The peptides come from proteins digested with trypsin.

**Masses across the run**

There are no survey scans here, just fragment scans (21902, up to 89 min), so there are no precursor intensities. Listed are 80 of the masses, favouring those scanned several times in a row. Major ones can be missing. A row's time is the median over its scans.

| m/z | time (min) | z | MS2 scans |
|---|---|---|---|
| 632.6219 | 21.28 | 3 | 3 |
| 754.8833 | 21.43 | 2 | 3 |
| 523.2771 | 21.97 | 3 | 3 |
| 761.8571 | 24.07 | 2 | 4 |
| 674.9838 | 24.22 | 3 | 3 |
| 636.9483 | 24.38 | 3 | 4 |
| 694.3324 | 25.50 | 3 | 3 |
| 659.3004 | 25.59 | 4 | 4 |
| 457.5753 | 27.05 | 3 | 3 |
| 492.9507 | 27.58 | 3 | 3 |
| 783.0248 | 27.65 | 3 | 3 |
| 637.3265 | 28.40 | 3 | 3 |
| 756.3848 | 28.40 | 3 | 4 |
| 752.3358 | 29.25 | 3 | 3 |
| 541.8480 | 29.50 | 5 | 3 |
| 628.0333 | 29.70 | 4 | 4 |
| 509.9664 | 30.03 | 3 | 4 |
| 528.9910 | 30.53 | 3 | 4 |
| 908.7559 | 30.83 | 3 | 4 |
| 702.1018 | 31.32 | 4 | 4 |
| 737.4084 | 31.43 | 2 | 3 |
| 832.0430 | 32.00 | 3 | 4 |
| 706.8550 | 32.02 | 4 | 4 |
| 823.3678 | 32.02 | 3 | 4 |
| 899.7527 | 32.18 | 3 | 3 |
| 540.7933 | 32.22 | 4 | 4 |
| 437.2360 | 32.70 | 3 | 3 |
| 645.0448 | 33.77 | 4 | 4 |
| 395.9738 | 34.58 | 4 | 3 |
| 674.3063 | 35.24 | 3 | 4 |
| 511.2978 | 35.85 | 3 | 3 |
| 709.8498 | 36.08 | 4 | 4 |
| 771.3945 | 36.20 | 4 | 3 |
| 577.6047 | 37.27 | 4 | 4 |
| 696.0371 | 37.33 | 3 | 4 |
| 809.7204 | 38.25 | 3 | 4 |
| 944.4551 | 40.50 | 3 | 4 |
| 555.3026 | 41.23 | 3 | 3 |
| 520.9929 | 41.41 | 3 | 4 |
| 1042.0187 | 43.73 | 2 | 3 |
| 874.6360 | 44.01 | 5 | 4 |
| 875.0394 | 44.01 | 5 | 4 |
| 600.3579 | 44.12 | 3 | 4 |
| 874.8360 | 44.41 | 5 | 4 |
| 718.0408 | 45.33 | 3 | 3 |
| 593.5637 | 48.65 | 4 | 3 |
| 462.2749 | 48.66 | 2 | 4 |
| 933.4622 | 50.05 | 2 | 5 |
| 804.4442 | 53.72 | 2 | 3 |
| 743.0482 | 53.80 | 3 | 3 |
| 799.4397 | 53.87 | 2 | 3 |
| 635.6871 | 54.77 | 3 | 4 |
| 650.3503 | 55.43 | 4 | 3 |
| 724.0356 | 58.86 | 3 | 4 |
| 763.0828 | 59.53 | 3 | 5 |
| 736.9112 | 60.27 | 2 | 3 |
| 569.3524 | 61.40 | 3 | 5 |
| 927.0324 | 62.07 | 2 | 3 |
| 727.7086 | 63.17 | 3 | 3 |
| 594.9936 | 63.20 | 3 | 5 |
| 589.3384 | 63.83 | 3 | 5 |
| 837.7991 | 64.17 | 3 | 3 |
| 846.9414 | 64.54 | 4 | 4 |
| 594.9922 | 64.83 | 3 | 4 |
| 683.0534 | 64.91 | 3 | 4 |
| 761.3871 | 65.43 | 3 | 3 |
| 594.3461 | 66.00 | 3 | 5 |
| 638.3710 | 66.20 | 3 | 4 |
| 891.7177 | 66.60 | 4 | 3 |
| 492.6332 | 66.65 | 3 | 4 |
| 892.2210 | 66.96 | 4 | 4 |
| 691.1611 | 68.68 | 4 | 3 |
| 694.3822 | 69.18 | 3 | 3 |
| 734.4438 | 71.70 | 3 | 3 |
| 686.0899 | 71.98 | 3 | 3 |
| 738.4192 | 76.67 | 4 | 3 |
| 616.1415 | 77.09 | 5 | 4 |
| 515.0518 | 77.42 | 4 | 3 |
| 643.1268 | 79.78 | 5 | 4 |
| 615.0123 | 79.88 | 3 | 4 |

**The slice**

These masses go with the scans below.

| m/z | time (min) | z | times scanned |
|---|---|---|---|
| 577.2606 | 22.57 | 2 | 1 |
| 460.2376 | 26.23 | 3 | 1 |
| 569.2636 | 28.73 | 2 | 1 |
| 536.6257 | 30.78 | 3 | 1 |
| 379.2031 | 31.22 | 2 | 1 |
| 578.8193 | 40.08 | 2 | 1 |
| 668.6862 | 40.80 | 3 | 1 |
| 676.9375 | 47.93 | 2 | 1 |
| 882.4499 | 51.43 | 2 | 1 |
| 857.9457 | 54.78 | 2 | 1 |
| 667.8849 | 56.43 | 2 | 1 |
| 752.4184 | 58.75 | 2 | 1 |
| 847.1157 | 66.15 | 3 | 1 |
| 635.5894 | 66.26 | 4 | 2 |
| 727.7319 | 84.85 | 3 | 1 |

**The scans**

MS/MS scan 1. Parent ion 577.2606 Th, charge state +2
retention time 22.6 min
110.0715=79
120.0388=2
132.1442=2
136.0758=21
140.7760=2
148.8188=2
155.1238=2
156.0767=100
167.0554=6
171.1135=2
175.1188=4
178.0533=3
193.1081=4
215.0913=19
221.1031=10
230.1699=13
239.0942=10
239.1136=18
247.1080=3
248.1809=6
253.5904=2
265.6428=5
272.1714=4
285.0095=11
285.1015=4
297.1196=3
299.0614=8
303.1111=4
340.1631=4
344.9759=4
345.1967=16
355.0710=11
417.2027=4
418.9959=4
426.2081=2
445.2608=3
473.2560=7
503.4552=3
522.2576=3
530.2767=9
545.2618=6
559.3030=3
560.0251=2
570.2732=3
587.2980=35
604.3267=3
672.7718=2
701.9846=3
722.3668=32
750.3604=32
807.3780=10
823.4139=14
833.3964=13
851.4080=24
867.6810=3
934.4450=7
Matched peaks: y1 = 156.0767, y2 = 303.1111, b1 = 345.1967, b2 = 473.2560, b3 = 530.2767, b4 = 587.2980, b5 = 750.3604, b6 = 851.4080, y2-CH4SO = 239.1136, y2-H2O = 285.1015, y3-CH4SO = 340.1631, b4-NH3 = 570.2732, b6-H2O = 833.3964, b7-CH4SO = 934.4450, a2 = 445.2608, a4 = 559.3030, a5 = 722.3668, a6 = 823.4139, precursor-CH4SO(2+) = 545.2618, Imm-H = 110.0715, Imm-Y = 136.0758, cleaved tag = 230.1699
Suggested sequence: (tmt)-DQGGYTM(ox)H 99%

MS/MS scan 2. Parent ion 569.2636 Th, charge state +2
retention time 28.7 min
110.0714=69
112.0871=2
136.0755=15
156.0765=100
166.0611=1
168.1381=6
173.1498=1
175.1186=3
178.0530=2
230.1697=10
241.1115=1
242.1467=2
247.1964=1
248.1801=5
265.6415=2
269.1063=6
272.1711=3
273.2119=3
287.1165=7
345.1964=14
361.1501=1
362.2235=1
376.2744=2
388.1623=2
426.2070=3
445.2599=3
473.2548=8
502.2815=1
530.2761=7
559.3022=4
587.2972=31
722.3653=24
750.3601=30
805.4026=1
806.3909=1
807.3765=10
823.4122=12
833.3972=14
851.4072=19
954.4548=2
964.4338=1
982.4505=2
Relative to scan 1, this peptide measures about 15.99 Da lighter. Shared peaks include scan 1's b1, b2, b3, b4, b5, b6 and y1. Moved by the same mass: that scan's y2 to 287.1165.
Matched peaks: y1 = 156.0765, y2 = 287.1165, y3 = 388.1623, b1 = 345.1964, b2 = 473.2548, b3 = 530.2761, b4 = 587.2972, b5 = 750.3601, b6 = 851.4072, b7 = 982.4505, y2-H2O = 269.1063, b6-H2O = 833.3972, b7-H2O = 964.4338, a2 = 445.2599, a3 = 502.2815, a4 = 559.3022, a5 = 722.3653, a6 = 823.4122, a7 = 954.4548, Imm-H = 110.0714, Imm-Y = 136.0755, cleaved tag = 230.1697
Suggested sequence: (tmt)-DQGGYTMH 99%

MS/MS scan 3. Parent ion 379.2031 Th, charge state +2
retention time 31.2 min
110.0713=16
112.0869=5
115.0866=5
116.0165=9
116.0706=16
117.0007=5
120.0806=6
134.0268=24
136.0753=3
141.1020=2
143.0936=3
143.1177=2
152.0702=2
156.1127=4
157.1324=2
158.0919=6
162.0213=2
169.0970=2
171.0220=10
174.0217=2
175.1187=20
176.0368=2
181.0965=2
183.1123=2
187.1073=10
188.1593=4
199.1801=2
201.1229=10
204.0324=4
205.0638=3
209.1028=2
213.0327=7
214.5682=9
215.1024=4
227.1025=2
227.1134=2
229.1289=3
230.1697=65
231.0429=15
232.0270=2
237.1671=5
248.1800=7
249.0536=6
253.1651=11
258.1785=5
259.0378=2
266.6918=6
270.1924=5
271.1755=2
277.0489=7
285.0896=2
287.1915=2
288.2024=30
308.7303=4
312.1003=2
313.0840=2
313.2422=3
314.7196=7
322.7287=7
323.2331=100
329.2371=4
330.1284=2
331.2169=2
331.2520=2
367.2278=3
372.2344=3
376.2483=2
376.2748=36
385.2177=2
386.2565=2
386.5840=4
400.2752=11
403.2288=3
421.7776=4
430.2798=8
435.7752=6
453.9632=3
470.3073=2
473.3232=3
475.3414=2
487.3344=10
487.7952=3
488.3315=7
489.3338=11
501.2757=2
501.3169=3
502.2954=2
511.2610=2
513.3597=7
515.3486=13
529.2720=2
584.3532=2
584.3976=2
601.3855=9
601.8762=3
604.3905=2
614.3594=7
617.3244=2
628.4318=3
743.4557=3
Matched peaks: no ion series assigned
Suggested sequence: no confident match

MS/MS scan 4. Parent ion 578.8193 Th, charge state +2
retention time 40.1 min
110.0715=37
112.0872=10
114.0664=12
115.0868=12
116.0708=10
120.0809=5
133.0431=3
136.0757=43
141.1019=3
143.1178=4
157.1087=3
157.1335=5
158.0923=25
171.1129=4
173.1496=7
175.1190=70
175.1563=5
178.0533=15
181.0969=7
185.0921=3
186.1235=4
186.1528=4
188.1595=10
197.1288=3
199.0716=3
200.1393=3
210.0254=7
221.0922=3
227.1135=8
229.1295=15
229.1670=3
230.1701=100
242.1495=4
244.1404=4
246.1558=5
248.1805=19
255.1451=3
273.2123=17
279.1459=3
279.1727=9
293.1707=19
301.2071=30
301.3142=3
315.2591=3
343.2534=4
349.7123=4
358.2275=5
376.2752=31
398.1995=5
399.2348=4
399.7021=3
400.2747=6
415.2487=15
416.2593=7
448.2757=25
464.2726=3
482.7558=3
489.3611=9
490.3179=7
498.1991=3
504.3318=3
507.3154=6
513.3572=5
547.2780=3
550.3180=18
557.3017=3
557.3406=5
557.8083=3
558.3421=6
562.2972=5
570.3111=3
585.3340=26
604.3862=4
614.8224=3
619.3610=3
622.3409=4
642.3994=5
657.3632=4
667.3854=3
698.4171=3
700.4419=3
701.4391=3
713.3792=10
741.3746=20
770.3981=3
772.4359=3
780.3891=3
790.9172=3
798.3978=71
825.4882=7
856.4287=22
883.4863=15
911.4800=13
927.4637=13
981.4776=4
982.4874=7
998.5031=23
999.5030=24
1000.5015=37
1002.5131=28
Matched peaks: y1 = 175.1190, y2 = 246.1558, y4 = 416.2593, y8 = 856.4287, b1 = 301.2071, b2 = 358.2275, b3 = 415.2487, b5 = 741.3746, b6 = 798.3978, b7 = 911.4800, y1-H2O = 157.1087, y1-NH3 = 158.0923, y2-NH3 = 229.1295, y4-NH3 = 399.2348, y5-NH3 = 562.2972, b6-H2O = 780.3891, a1 = 273.2123, a5 = 713.3792, a6 = 770.3981, a7 = 883.4863, GLA internal = 242.1495, Imm-R-NH3 = 112.0872, Imm-Y = 136.0757, cleaved tag = 230.1701
Suggested sequence: (tmt)-AGGYYGLAR 99%

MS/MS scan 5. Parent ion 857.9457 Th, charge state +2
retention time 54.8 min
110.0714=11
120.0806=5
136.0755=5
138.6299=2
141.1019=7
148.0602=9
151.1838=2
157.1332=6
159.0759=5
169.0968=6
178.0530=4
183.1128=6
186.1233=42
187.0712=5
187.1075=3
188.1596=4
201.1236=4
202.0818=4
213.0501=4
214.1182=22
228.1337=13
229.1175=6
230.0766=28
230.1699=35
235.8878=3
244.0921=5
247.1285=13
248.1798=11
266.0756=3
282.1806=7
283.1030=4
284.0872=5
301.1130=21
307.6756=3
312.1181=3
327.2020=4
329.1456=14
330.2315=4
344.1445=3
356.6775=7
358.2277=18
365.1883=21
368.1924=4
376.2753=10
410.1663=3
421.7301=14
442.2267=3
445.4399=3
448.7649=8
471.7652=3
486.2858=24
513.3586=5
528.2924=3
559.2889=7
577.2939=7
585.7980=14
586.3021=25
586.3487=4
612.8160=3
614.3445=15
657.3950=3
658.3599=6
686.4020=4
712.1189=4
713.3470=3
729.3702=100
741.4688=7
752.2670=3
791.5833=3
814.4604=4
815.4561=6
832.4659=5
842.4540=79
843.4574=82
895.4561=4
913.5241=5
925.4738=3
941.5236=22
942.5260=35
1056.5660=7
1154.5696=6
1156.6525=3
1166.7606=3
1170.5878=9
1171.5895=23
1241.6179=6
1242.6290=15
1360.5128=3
Matched peaks: y1 = 148.0602, y2 = 247.1285, b1 = 358.2277, b2 = 486.2858, b3 = 614.3445, b4 = 729.3702, b5 = 842.4540, b6 = 941.5236, b8 = 1170.5878, b9 = 1241.6179, y2-H2O = 229.1175, y3-NH3 = 344.1445, a1 = 330.2315, a3 = 586.3487, a5 = 814.4604, a6 = 913.5241, NDA internal = 301.1130, LVN internal = 327.2020, VND internal = 329.1456, DLVN internal = 442.2267, cleaved tag = 230.1699, b5+i = 843.4574
Suggested sequence: (tmt)-QQQDLVNDALNVE 99%

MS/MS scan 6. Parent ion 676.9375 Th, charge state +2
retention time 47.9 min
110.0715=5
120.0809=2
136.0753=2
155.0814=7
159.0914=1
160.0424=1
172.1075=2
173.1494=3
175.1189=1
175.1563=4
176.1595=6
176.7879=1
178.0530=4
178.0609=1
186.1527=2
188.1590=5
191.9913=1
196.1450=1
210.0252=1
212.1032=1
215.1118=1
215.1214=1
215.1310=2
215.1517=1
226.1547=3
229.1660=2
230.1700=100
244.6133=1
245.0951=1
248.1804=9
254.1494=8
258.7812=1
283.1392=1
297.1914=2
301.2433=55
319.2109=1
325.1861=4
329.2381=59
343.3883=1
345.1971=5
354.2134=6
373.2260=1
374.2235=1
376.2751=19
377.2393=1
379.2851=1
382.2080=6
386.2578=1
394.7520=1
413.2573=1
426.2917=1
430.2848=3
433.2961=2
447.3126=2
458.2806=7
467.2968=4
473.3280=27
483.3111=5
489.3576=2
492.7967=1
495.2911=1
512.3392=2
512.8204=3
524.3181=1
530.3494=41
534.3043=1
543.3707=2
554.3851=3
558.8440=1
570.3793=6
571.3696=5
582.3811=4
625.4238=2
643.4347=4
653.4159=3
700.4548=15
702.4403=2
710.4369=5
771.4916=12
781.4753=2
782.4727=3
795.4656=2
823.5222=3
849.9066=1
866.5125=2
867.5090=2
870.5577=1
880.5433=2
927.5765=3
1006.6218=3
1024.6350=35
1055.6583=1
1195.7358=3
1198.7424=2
Matched peaks: y1 = 376.2751, y2 = 473.3280, y3 = 530.3494, y4 = 643.4347, y5 = 700.4548, y6 = 771.4916, y7 = 870.5577, y8 = 927.5765, y9 = 1024.6350, y9(2+) = 512.8204, b1 = 329.2381, b2 = 426.2917, b3 = 483.3111, b4 = 582.3811, b5 = 653.4159, b6 = 710.4369, b7 = 823.5222, b8 = 880.5433, y3-H2O = 512.3392, y4-H2O = 625.4238, a1 = 301.2433, a4 = 554.3851, PG internal = 155.0814, PGV internal = 254.1494, PGVA internal = 325.1861, PGVAG internal = 382.2080, PGVAGI internal = 495.2911, cleaved tag = 230.1700
Suggested sequence: (tmt)-VPGVAGIGPK(tmt) 99%

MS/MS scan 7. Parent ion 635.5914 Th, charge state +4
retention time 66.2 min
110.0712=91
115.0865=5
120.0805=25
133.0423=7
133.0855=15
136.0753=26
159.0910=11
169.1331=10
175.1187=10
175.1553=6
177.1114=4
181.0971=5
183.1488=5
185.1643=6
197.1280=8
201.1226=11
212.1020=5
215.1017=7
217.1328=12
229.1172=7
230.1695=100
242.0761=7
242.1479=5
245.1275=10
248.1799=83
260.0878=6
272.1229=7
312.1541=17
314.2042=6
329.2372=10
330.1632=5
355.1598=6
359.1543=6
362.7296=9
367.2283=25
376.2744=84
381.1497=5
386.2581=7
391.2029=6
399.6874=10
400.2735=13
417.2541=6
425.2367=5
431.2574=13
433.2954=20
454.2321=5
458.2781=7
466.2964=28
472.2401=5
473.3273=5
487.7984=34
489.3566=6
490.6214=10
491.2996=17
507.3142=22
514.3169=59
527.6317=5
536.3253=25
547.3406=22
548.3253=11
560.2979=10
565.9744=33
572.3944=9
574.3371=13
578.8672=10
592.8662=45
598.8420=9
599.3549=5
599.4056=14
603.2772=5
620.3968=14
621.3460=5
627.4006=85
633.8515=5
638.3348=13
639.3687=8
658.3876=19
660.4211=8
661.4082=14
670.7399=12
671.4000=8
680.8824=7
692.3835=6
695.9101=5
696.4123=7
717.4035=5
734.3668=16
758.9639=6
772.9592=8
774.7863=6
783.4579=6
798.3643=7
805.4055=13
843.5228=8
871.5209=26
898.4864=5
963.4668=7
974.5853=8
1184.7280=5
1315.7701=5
Matched peaks: y1 = 376.2744, y2 = 491.2996, y3 = 638.3348, y4 = 798.3643, y4(2+) = 399.6874, b1 = 329.2372, b2 = 400.2735, b3 = 514.3169, b4 = 627.4006, b6 = 871.5209, y3-CH4SO = 574.3371, y4-CH4SO = 734.3668, y5-CH4SO = 805.4055, y7-CH4SO = 963.4668, a4 = 599.4056, a6 = 843.5228, GSD-H2O internal = 242.0761, GSD internal = 260.0878, VGSD internal = 359.1543, PFVGSD internal = 603.2772, Imm-F = 120.0805, Imm-C(cam) = 133.0423, cleaved tag = 230.1695
Suggested sequence: (tmt)-VANLPFVGSDVLASAAC(cam)M(ox)DK(tmt) 90%

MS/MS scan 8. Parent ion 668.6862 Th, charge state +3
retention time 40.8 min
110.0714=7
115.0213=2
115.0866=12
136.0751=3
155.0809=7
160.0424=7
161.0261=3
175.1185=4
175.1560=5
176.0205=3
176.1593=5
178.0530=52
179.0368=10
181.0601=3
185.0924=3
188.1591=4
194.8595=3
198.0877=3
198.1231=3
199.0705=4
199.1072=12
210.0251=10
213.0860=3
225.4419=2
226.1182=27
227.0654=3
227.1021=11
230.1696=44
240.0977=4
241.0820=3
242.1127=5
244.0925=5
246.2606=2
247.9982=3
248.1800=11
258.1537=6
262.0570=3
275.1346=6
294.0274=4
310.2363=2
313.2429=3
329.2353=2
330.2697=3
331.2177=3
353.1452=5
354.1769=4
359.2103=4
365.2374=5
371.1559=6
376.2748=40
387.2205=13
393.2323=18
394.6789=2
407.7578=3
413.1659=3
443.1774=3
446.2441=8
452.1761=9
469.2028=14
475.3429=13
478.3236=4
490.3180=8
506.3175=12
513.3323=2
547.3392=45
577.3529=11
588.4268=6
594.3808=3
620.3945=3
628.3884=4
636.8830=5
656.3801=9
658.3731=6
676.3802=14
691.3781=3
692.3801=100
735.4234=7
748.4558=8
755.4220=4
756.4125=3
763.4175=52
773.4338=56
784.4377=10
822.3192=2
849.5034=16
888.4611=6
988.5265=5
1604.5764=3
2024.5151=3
Matched peaks: y1 = 376.2748, y2 = 490.3180, y3 = 547.3392, y4 = 676.3802, y5 = 773.4338, y5(2+) = 387.2205, y6 = 888.4611, b1 = 393.2323, b2 = 506.3175, b3 = 577.3529, b4 = 692.3801, b5 = 763.4175, b7 = 988.5265, y4-H2O = 658.3731, y5-H2O = 755.4220, y5-NH3 = 756.4125, a1 = 365.2374, a2 = 478.3236, a5 = 735.4234, DP-CO internal = 185.0924, PQ-CO internal = 198.1231, PE-CO internal = 199.1072, DP internal = 213.0860, PQ internal = 226.1182, PE internal = 227.1021, QD internal = 244.0925, PQQ internal = 354.1769, PQQD internal = 469.2028, Imm-Y = 136.0751, cleaved tag = 230.1696
Suggested sequence: (tmt)-YLADAPQQDPEGNK(tmt) 99%

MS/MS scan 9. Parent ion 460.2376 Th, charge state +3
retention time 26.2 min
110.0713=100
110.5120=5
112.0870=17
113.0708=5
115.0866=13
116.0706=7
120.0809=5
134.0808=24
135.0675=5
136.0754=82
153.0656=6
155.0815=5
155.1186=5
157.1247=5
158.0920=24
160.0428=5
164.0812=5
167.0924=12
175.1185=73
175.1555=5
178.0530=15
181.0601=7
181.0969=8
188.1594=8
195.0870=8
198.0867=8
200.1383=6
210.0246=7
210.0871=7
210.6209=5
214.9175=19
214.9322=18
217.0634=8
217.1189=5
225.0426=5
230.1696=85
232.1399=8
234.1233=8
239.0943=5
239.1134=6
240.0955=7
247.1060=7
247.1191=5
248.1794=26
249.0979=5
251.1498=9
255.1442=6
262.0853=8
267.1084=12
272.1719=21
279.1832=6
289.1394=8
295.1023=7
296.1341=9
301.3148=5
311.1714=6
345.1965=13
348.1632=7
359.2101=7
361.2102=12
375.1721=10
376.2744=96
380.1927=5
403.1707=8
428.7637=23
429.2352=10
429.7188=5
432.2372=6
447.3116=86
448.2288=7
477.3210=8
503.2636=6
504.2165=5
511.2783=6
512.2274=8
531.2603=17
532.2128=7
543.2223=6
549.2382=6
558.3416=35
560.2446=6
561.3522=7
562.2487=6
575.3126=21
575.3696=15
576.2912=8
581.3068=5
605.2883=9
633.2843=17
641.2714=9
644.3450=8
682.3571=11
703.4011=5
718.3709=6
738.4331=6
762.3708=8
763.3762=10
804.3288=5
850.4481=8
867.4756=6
Matched peaks: y1 = 376.2744, y2 = 447.3116, y3 = 575.3696, y4 = 738.4331, y5 = 867.4756, b2 = 262.0853, b3 = 375.1721, b4 = 512.2274, b5 = 641.2714, b6 = 804.3288, y3-NH3 = 558.3416, y4-NH3(2+) = 361.2102, y5-NH3 = 850.4481, b2-CH4SO = 198.0867, b3-CH4SO = 311.1714, b4-CH4SO = 448.2288, LHE internal = 380.1927, Imm-H = 110.0713, Imm-Y = 136.0754, cleaved tag = 230.1696
Suggested sequence: M(ox)NLHEYQAK(tmt) 99%

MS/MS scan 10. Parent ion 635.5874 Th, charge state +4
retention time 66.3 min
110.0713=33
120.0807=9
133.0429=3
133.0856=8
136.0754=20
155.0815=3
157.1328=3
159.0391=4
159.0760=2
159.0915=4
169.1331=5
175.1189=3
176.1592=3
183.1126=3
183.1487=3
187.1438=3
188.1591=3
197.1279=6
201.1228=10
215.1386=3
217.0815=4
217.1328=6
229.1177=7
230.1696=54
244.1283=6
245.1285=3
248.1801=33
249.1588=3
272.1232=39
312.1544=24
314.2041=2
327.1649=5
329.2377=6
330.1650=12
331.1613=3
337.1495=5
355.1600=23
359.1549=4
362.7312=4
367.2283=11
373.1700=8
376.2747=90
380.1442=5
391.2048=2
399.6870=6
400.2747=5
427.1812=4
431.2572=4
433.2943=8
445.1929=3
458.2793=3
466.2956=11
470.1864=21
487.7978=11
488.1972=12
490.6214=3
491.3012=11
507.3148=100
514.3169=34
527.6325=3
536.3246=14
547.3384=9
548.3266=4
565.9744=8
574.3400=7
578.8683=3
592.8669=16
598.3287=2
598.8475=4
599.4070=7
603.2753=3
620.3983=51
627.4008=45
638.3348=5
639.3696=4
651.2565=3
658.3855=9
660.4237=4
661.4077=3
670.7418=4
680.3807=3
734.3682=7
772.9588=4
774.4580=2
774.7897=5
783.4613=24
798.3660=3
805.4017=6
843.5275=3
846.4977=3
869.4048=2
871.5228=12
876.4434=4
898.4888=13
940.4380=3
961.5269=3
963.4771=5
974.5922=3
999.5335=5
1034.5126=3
Same precursor as scan 7 and at about the same time. Shared peaks include scan 7's b3, b4, b6, y1, y2, y3, y4 and y4(2+).
Matched peaks: y1 = 376.2747, y2 = 491.3012, y3 = 638.3348, y4 = 798.3660, y4(2+) = 399.6870, y5 = 869.4048, y6 = 940.4380, b1 = 329.2377, b2 = 400.2747, b3 = 514.3169, b4 = 627.4008, b6 = 871.5228, y3-CH4SO = 574.3400, y4-CH4SO = 734.3682, y5-CH4SO = 805.4017, y6-CH4SO = 876.4434, y7-CH4SO = 963.4771, y8-CH4SO = 1034.5126, a4 = 599.4070, a6 = 843.5275, VGS internal = 244.1283, VGSD internal = 359.1549, PFVGSD internal = 603.2753, Imm-F = 120.0807, Imm-C(cam) = 133.0429, cleaved tag = 230.1696
Suggested sequence: (tmt)-VANLPFVGSDVLASAAC(cam)M(ox)DK(tmt) 99%

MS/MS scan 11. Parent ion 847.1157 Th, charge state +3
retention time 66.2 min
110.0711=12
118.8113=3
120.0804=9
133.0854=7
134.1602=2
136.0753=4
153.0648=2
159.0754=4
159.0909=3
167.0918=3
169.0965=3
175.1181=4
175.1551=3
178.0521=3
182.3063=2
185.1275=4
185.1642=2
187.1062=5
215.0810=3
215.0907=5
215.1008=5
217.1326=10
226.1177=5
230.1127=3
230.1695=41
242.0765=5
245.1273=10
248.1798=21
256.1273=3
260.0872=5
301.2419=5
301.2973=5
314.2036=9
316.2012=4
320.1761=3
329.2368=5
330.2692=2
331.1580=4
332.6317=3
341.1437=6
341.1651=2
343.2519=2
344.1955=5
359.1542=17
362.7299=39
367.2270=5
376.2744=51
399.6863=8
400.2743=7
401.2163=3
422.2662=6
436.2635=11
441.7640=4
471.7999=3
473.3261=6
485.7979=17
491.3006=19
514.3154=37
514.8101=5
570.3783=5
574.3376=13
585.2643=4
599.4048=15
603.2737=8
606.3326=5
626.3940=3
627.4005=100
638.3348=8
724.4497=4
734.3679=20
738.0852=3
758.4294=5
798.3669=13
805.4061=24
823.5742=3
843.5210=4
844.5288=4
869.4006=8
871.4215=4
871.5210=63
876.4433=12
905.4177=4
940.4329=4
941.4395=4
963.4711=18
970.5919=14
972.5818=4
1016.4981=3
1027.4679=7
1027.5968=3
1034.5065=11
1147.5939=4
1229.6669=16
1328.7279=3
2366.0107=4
The same neutral mass as scan 10, at another charge and at about the same time. Recurring here: that scan's b6, y1, y2, y3, y4, y4(2+), y5 and y6.
Matched peaks: y1 = 376.2744, y2 = 491.3006, y3 = 638.3348, y4 = 798.3669, y4(2+) = 399.6863, y5 = 869.4006, y6 = 940.4329, y7 = 1027.4679, b1 = 329.2368, b2 = 400.2743, b3 = 514.3154, b4 = 627.4005, b5 = 724.4497, b6 = 871.5210, b7 = 970.5919, b10 = 1229.6669, b11 = 1328.7279, y3-CH4SO = 574.3376, y4-CH4SO = 734.3679, y5-CH4SO = 805.4061, y6-CH4SO = 876.4433, y7-CH4SO = 963.4711, y8-CH4SO = 1034.5065, y9-CH4SO = 1147.5939, a1 = 301.2419, a4 = 599.4048, a6 = 843.5210, AS internal = 159.0754, LA internal = 185.1275, DV-CO internal = 187.1062, DV internal = 215.1008, PF-CO internal = 217.1326, ASA internal = 230.1127, GSD-H2O internal = 242.0765, PF internal = 245.1273, GSD internal = 260.0872, PFV internal = 344.1955, VGSD internal = 359.1542, PFVG internal = 401.2163, PFVGSD internal = 603.2737, Imm-F = 120.0804, cleaved tag = 230.1695, a6+i = 844.5288, y6+i = 941.4395
Suggested sequence: (tmt)-VANLPFVGSDVLASAAC(cam)M(ox)DK(tmt) 99%

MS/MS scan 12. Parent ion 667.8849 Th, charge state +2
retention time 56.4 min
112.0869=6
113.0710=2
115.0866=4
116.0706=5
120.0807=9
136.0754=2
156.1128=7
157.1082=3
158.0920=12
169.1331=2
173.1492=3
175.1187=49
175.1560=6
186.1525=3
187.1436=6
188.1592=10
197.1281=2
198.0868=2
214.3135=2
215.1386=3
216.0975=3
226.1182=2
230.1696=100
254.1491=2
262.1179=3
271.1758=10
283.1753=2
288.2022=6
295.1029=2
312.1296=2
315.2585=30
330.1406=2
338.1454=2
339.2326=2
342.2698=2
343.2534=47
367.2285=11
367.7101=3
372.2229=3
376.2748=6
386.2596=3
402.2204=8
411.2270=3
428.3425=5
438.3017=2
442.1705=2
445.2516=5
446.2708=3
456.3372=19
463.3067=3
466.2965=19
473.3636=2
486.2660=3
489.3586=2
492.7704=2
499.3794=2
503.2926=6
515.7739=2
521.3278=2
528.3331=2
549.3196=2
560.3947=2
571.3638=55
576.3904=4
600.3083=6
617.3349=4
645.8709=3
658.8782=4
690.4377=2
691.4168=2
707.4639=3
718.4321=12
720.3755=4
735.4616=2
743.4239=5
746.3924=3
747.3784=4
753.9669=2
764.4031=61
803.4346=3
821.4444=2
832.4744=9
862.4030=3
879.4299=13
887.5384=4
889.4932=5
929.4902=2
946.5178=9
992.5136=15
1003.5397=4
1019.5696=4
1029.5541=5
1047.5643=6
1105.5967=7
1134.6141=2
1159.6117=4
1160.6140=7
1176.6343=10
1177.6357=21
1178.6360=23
Matched peaks: y1 = 175.1187, y2 = 288.2022, y4 = 446.2708, y5 = 503.2926, y6 = 617.3349, y7 = 764.4031, y8 = 879.4299, y9 = 992.5136, b1 = 343.2534, b2 = 456.3372, b3 = 571.3638, b4 = 718.4321, b5 = 832.4744, b6 = 889.4932, b7 = 946.5178, b8 = 1047.5643, y1-H2O = 157.1082, y1-NH3 = 158.0920, y2-NH3 = 271.1758, y3-NH3 = 372.2229, y5-NH3 = 486.2660, y6-NH3 = 600.3083, y7-H2O = 746.3924, y7-NH3 = 747.3784, y8-NH3 = 862.4030, b7-NH3 = 929.4902, b8-H2O = 1029.5541, a1 = 315.2585, a2 = 428.3425, a4 = 690.4377, a8 = 1019.5696, precursor-H2O(2+) = 658.8782, TL-CO internal = 187.1436, TL-H2O internal = 197.1281, GGT-H2O internal = 198.0868, TL internal = 215.1386, GGT internal = 216.0975, FN internal = 262.1179, NGGT internal = 330.1406, Imm-R-NH3 = 112.0869, Imm-F = 120.0807, cleaved tag = 230.1696
Suggested sequence: (tmt)-LIDFNGGTLR 99%
Another precursor seems to contribute: (tmt)-HVPGGGSVQIVYK(tmt)PVDLSK(tmt), charge 4, m/z 667.65; its peaks: y1 = 376.2748, y2 = 463.3067, b2 = 466.2965, y3 = 576.3904, y4 = 691.4168, b7 = 821.4444, y6 = 887.5384

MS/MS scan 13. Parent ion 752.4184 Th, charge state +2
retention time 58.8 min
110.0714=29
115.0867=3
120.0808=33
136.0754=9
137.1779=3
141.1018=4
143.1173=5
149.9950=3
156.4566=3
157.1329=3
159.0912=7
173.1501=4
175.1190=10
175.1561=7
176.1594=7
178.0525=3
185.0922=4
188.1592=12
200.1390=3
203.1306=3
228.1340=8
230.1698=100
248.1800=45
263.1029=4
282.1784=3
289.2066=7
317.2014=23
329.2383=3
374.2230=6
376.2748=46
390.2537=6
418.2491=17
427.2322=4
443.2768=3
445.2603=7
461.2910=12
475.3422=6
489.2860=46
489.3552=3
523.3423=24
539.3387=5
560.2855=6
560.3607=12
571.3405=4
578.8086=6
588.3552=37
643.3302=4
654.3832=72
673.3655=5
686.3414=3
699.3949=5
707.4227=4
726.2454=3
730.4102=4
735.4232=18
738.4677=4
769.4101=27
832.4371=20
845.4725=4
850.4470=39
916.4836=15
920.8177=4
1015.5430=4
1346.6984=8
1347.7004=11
Matched peaks: no ion series assigned
Suggested sequence: unidentified

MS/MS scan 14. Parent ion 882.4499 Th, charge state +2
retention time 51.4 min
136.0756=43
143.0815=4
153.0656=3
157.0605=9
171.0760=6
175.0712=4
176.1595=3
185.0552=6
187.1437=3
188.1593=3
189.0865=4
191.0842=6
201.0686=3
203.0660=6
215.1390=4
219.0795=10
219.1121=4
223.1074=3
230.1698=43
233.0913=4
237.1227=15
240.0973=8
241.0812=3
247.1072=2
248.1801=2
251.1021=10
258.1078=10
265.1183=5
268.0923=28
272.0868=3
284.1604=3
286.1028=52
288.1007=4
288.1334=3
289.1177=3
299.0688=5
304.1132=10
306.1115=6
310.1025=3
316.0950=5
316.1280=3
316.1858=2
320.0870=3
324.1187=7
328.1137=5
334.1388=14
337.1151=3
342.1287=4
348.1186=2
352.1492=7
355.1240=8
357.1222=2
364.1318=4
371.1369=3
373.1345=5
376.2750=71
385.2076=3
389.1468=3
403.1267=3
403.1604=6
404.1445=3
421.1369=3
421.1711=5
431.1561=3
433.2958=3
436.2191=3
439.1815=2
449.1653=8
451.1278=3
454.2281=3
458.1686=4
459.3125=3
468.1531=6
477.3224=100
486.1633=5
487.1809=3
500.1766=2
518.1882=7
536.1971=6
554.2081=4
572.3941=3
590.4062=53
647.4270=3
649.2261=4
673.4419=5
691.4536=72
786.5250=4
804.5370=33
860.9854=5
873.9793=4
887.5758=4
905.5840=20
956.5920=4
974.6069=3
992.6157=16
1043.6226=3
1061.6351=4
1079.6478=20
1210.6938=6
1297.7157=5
Matched peaks: y1 = 376.2750, y2 = 477.3224, y3 = 590.4062, y4 = 691.4536, y5 = 804.5370, y6 = 905.5840, y7 = 992.6157, y8 = 1079.6478, y9 = 1210.6938, y10 = 1297.7157, b2 = 203.0660, b3 = 304.1132, b5 = 554.2081, y2-H2O = 459.3125, y3-H2O = 572.3941, y4-H2O = 673.4419, y5-H2O = 786.5250, y6-H2O = 887.5758, y7-H2O = 974.6069, y8-H2O = 1061.6351, b2-H2O = 185.0552, b3-H2O = 286.1028, b4-H2O = 449.1653, b5-H2O = 536.1971, a2 = 175.0712, ST-H2O internal = 171.0760, TL-CO internal = 187.1437, ST internal = 189.0865, SM-CO internal = 191.0842, SM-H2O internal = 201.0686, TL internal = 215.1390, SM internal = 219.0795, YS-CO internal = 223.1074, YS-H2O internal = 233.0913, TY-CO internal = 237.1227, TY-H2O internal = 247.1072, YS internal = 251.1021, TY internal = 265.1183, SMS-H2O internal = 288.1007, SMS internal = 306.1115, TLT internal = 316.1858, STY-H2O internal = 334.1388, STY internal = 352.1492, STYS internal = 439.1815, Imm-Y = 136.0756, cleaved tag = 230.1698
Suggested sequence: DSTYSMSSTLTLTK(tmt) 99%

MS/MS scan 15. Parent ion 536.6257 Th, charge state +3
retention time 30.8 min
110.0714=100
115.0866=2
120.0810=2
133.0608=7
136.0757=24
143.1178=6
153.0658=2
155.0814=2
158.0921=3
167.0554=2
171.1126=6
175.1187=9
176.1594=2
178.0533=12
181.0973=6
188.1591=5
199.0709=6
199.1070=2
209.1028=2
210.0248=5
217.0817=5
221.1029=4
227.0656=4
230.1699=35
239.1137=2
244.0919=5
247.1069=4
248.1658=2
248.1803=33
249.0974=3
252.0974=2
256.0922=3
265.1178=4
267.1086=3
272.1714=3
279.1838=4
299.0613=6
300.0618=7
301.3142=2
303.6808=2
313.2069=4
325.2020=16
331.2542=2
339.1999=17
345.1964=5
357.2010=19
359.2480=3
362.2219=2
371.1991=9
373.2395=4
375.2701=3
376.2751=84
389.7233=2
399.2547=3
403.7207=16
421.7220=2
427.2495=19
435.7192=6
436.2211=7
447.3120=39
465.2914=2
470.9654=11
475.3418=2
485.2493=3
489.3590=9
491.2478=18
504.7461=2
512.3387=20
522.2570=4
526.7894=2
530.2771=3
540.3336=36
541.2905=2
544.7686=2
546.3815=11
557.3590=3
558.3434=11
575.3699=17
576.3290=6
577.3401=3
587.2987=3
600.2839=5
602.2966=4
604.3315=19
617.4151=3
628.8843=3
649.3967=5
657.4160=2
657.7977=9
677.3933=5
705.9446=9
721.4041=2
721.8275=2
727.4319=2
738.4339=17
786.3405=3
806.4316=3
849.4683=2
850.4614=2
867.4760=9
Relative to scan 9, this peptide measures about 229.16 Da heavier. The peaks in common include scan 9's y1, y2, y3, y4 and y5. Shifted by that mass: scan 9's b2 to 491.2478, b3 to 604.3315.
Matched peaks: y1 = 376.2751, y2 = 447.3120, y3 = 575.3699, y4 = 738.4339, y5 = 867.4760, b2 = 491.2478, b3 = 604.3315, b4(2+) = 371.1991, b5(2+) = 435.7192, y1-NH3 = 359.2480, y3-H2O = 557.3590, y3-NH3 = 558.3434, y4-NH3 = 721.4041, y5-H2O = 849.4683, b2-CH4SO = 427.2495, b3-CH4SO = 540.3336, b4-CH4SO = 677.3933, b5-CH4SO = 806.4316, HE-CO internal = 239.1137, HE-H2O internal = 249.0974, HE internal = 267.1086, Imm-H = 110.0714, Imm-Y = 136.0757, cleaved tag = 230.1699, b5(2+)+i = 436.2211
Suggested sequence: (tmt)-M(ox)NLHEYQAK(tmt) 99%

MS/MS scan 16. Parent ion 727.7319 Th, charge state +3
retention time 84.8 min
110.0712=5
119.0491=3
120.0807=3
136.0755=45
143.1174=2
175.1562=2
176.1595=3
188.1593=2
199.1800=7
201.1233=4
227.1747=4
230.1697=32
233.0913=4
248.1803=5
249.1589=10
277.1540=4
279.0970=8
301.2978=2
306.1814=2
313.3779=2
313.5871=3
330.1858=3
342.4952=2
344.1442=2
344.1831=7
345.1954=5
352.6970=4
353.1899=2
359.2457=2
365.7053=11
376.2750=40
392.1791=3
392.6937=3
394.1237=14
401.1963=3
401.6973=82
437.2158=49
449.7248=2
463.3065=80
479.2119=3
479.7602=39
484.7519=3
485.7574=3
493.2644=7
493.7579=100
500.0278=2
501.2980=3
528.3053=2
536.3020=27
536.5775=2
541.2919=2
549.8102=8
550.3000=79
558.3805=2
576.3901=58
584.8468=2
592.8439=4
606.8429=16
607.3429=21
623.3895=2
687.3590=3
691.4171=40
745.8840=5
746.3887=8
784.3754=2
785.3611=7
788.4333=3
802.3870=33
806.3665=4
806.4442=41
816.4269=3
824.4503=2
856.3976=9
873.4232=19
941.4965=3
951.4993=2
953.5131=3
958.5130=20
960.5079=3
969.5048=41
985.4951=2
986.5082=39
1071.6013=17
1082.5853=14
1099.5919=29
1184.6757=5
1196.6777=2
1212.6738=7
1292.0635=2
Matched peaks: y1 = 376.2750, y2 = 463.3065, y3 = 576.3901, y4 = 691.4171, y5 = 806.4442, y6 = 969.5048, y7 = 1082.5853, b1 = 345.1954, b2 = 501.2980, b4 = 687.3590, b4(2+) = 344.1831, b5 = 802.3870, b5(2+) = 401.6973, b6 = 873.4232, b6(2+) = 437.2158, b7 = 986.5082, b7(2+) = 493.7579, b8 = 1099.5919, b8(2+) = 550.3000, b9 = 1212.6738, b9(2+) = 606.8429, b11(2+) = 745.8840, y1-NH3 = 359.2457, y3-H2O = 558.3805, y5-H2O = 788.4333, y6-H2O = 951.4993, b3-NH3 = 541.2919, b5-H2O = 784.3754, b5-NH3 = 785.3611, b5-H2O(2+) = 392.6937, b6-NH3 = 856.3976, b7-H2O(2+) = 484.7519, a7 = 958.5130, a8 = 1071.6013, a9 = 1184.6757, LI-CO internal = 199.1800, LS internal = 201.1233, LI internal = 227.1747, IY-CO internal = 249.1589, IY internal = 277.1540, YD internal = 279.0970, DDL internal = 344.1442, IYD internal = 392.1791, YDD internal = 394.1237, Imm-Y = 136.0755, cleaved tag = 230.1697, b9(2+)+i = 607.3429, b11(2+)+i = 746.3887
Suggested sequence: (tmt)-DRGEDALIIYDDLSK(tmt) 99%

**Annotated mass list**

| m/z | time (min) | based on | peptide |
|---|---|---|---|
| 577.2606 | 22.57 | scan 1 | (tmt)-DQGGYTM(ox)H |
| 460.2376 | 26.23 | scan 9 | M(ox)NLHEYQAK(tmt) |
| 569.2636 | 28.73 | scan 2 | (tmt)-DQGGYTMH |
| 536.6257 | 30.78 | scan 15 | (tmt)-M(ox)NLHEYQAK(tmt) |
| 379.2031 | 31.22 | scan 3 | unassigned |
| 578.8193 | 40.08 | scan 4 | (tmt)-AGGYYGLAR |
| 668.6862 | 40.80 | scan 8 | (tmt)-YLADAPQQDPEGNK(tmt) |
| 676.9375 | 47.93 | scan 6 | (tmt)-VPGVAGIGPK(tmt) |
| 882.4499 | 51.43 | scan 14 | DSTYSMSSTLTLTK(tmt) |
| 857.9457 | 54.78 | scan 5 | (tmt)-QQQDLVNDALNVE |
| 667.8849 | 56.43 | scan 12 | (tmt)-LIDFNGGTLR |
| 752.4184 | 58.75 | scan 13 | unassigned |
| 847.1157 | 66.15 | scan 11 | (tmt)-VANLPFVGSDVLASAAC(cam)M(ox)DK(tmt) |
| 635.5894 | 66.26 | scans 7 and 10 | (tmt)-VANLPFVGSDVLASAAC(cam)M(ox)DK(tmt) |
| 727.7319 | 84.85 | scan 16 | (tmt)-DRGEDALIIYDDLSK(tmt) |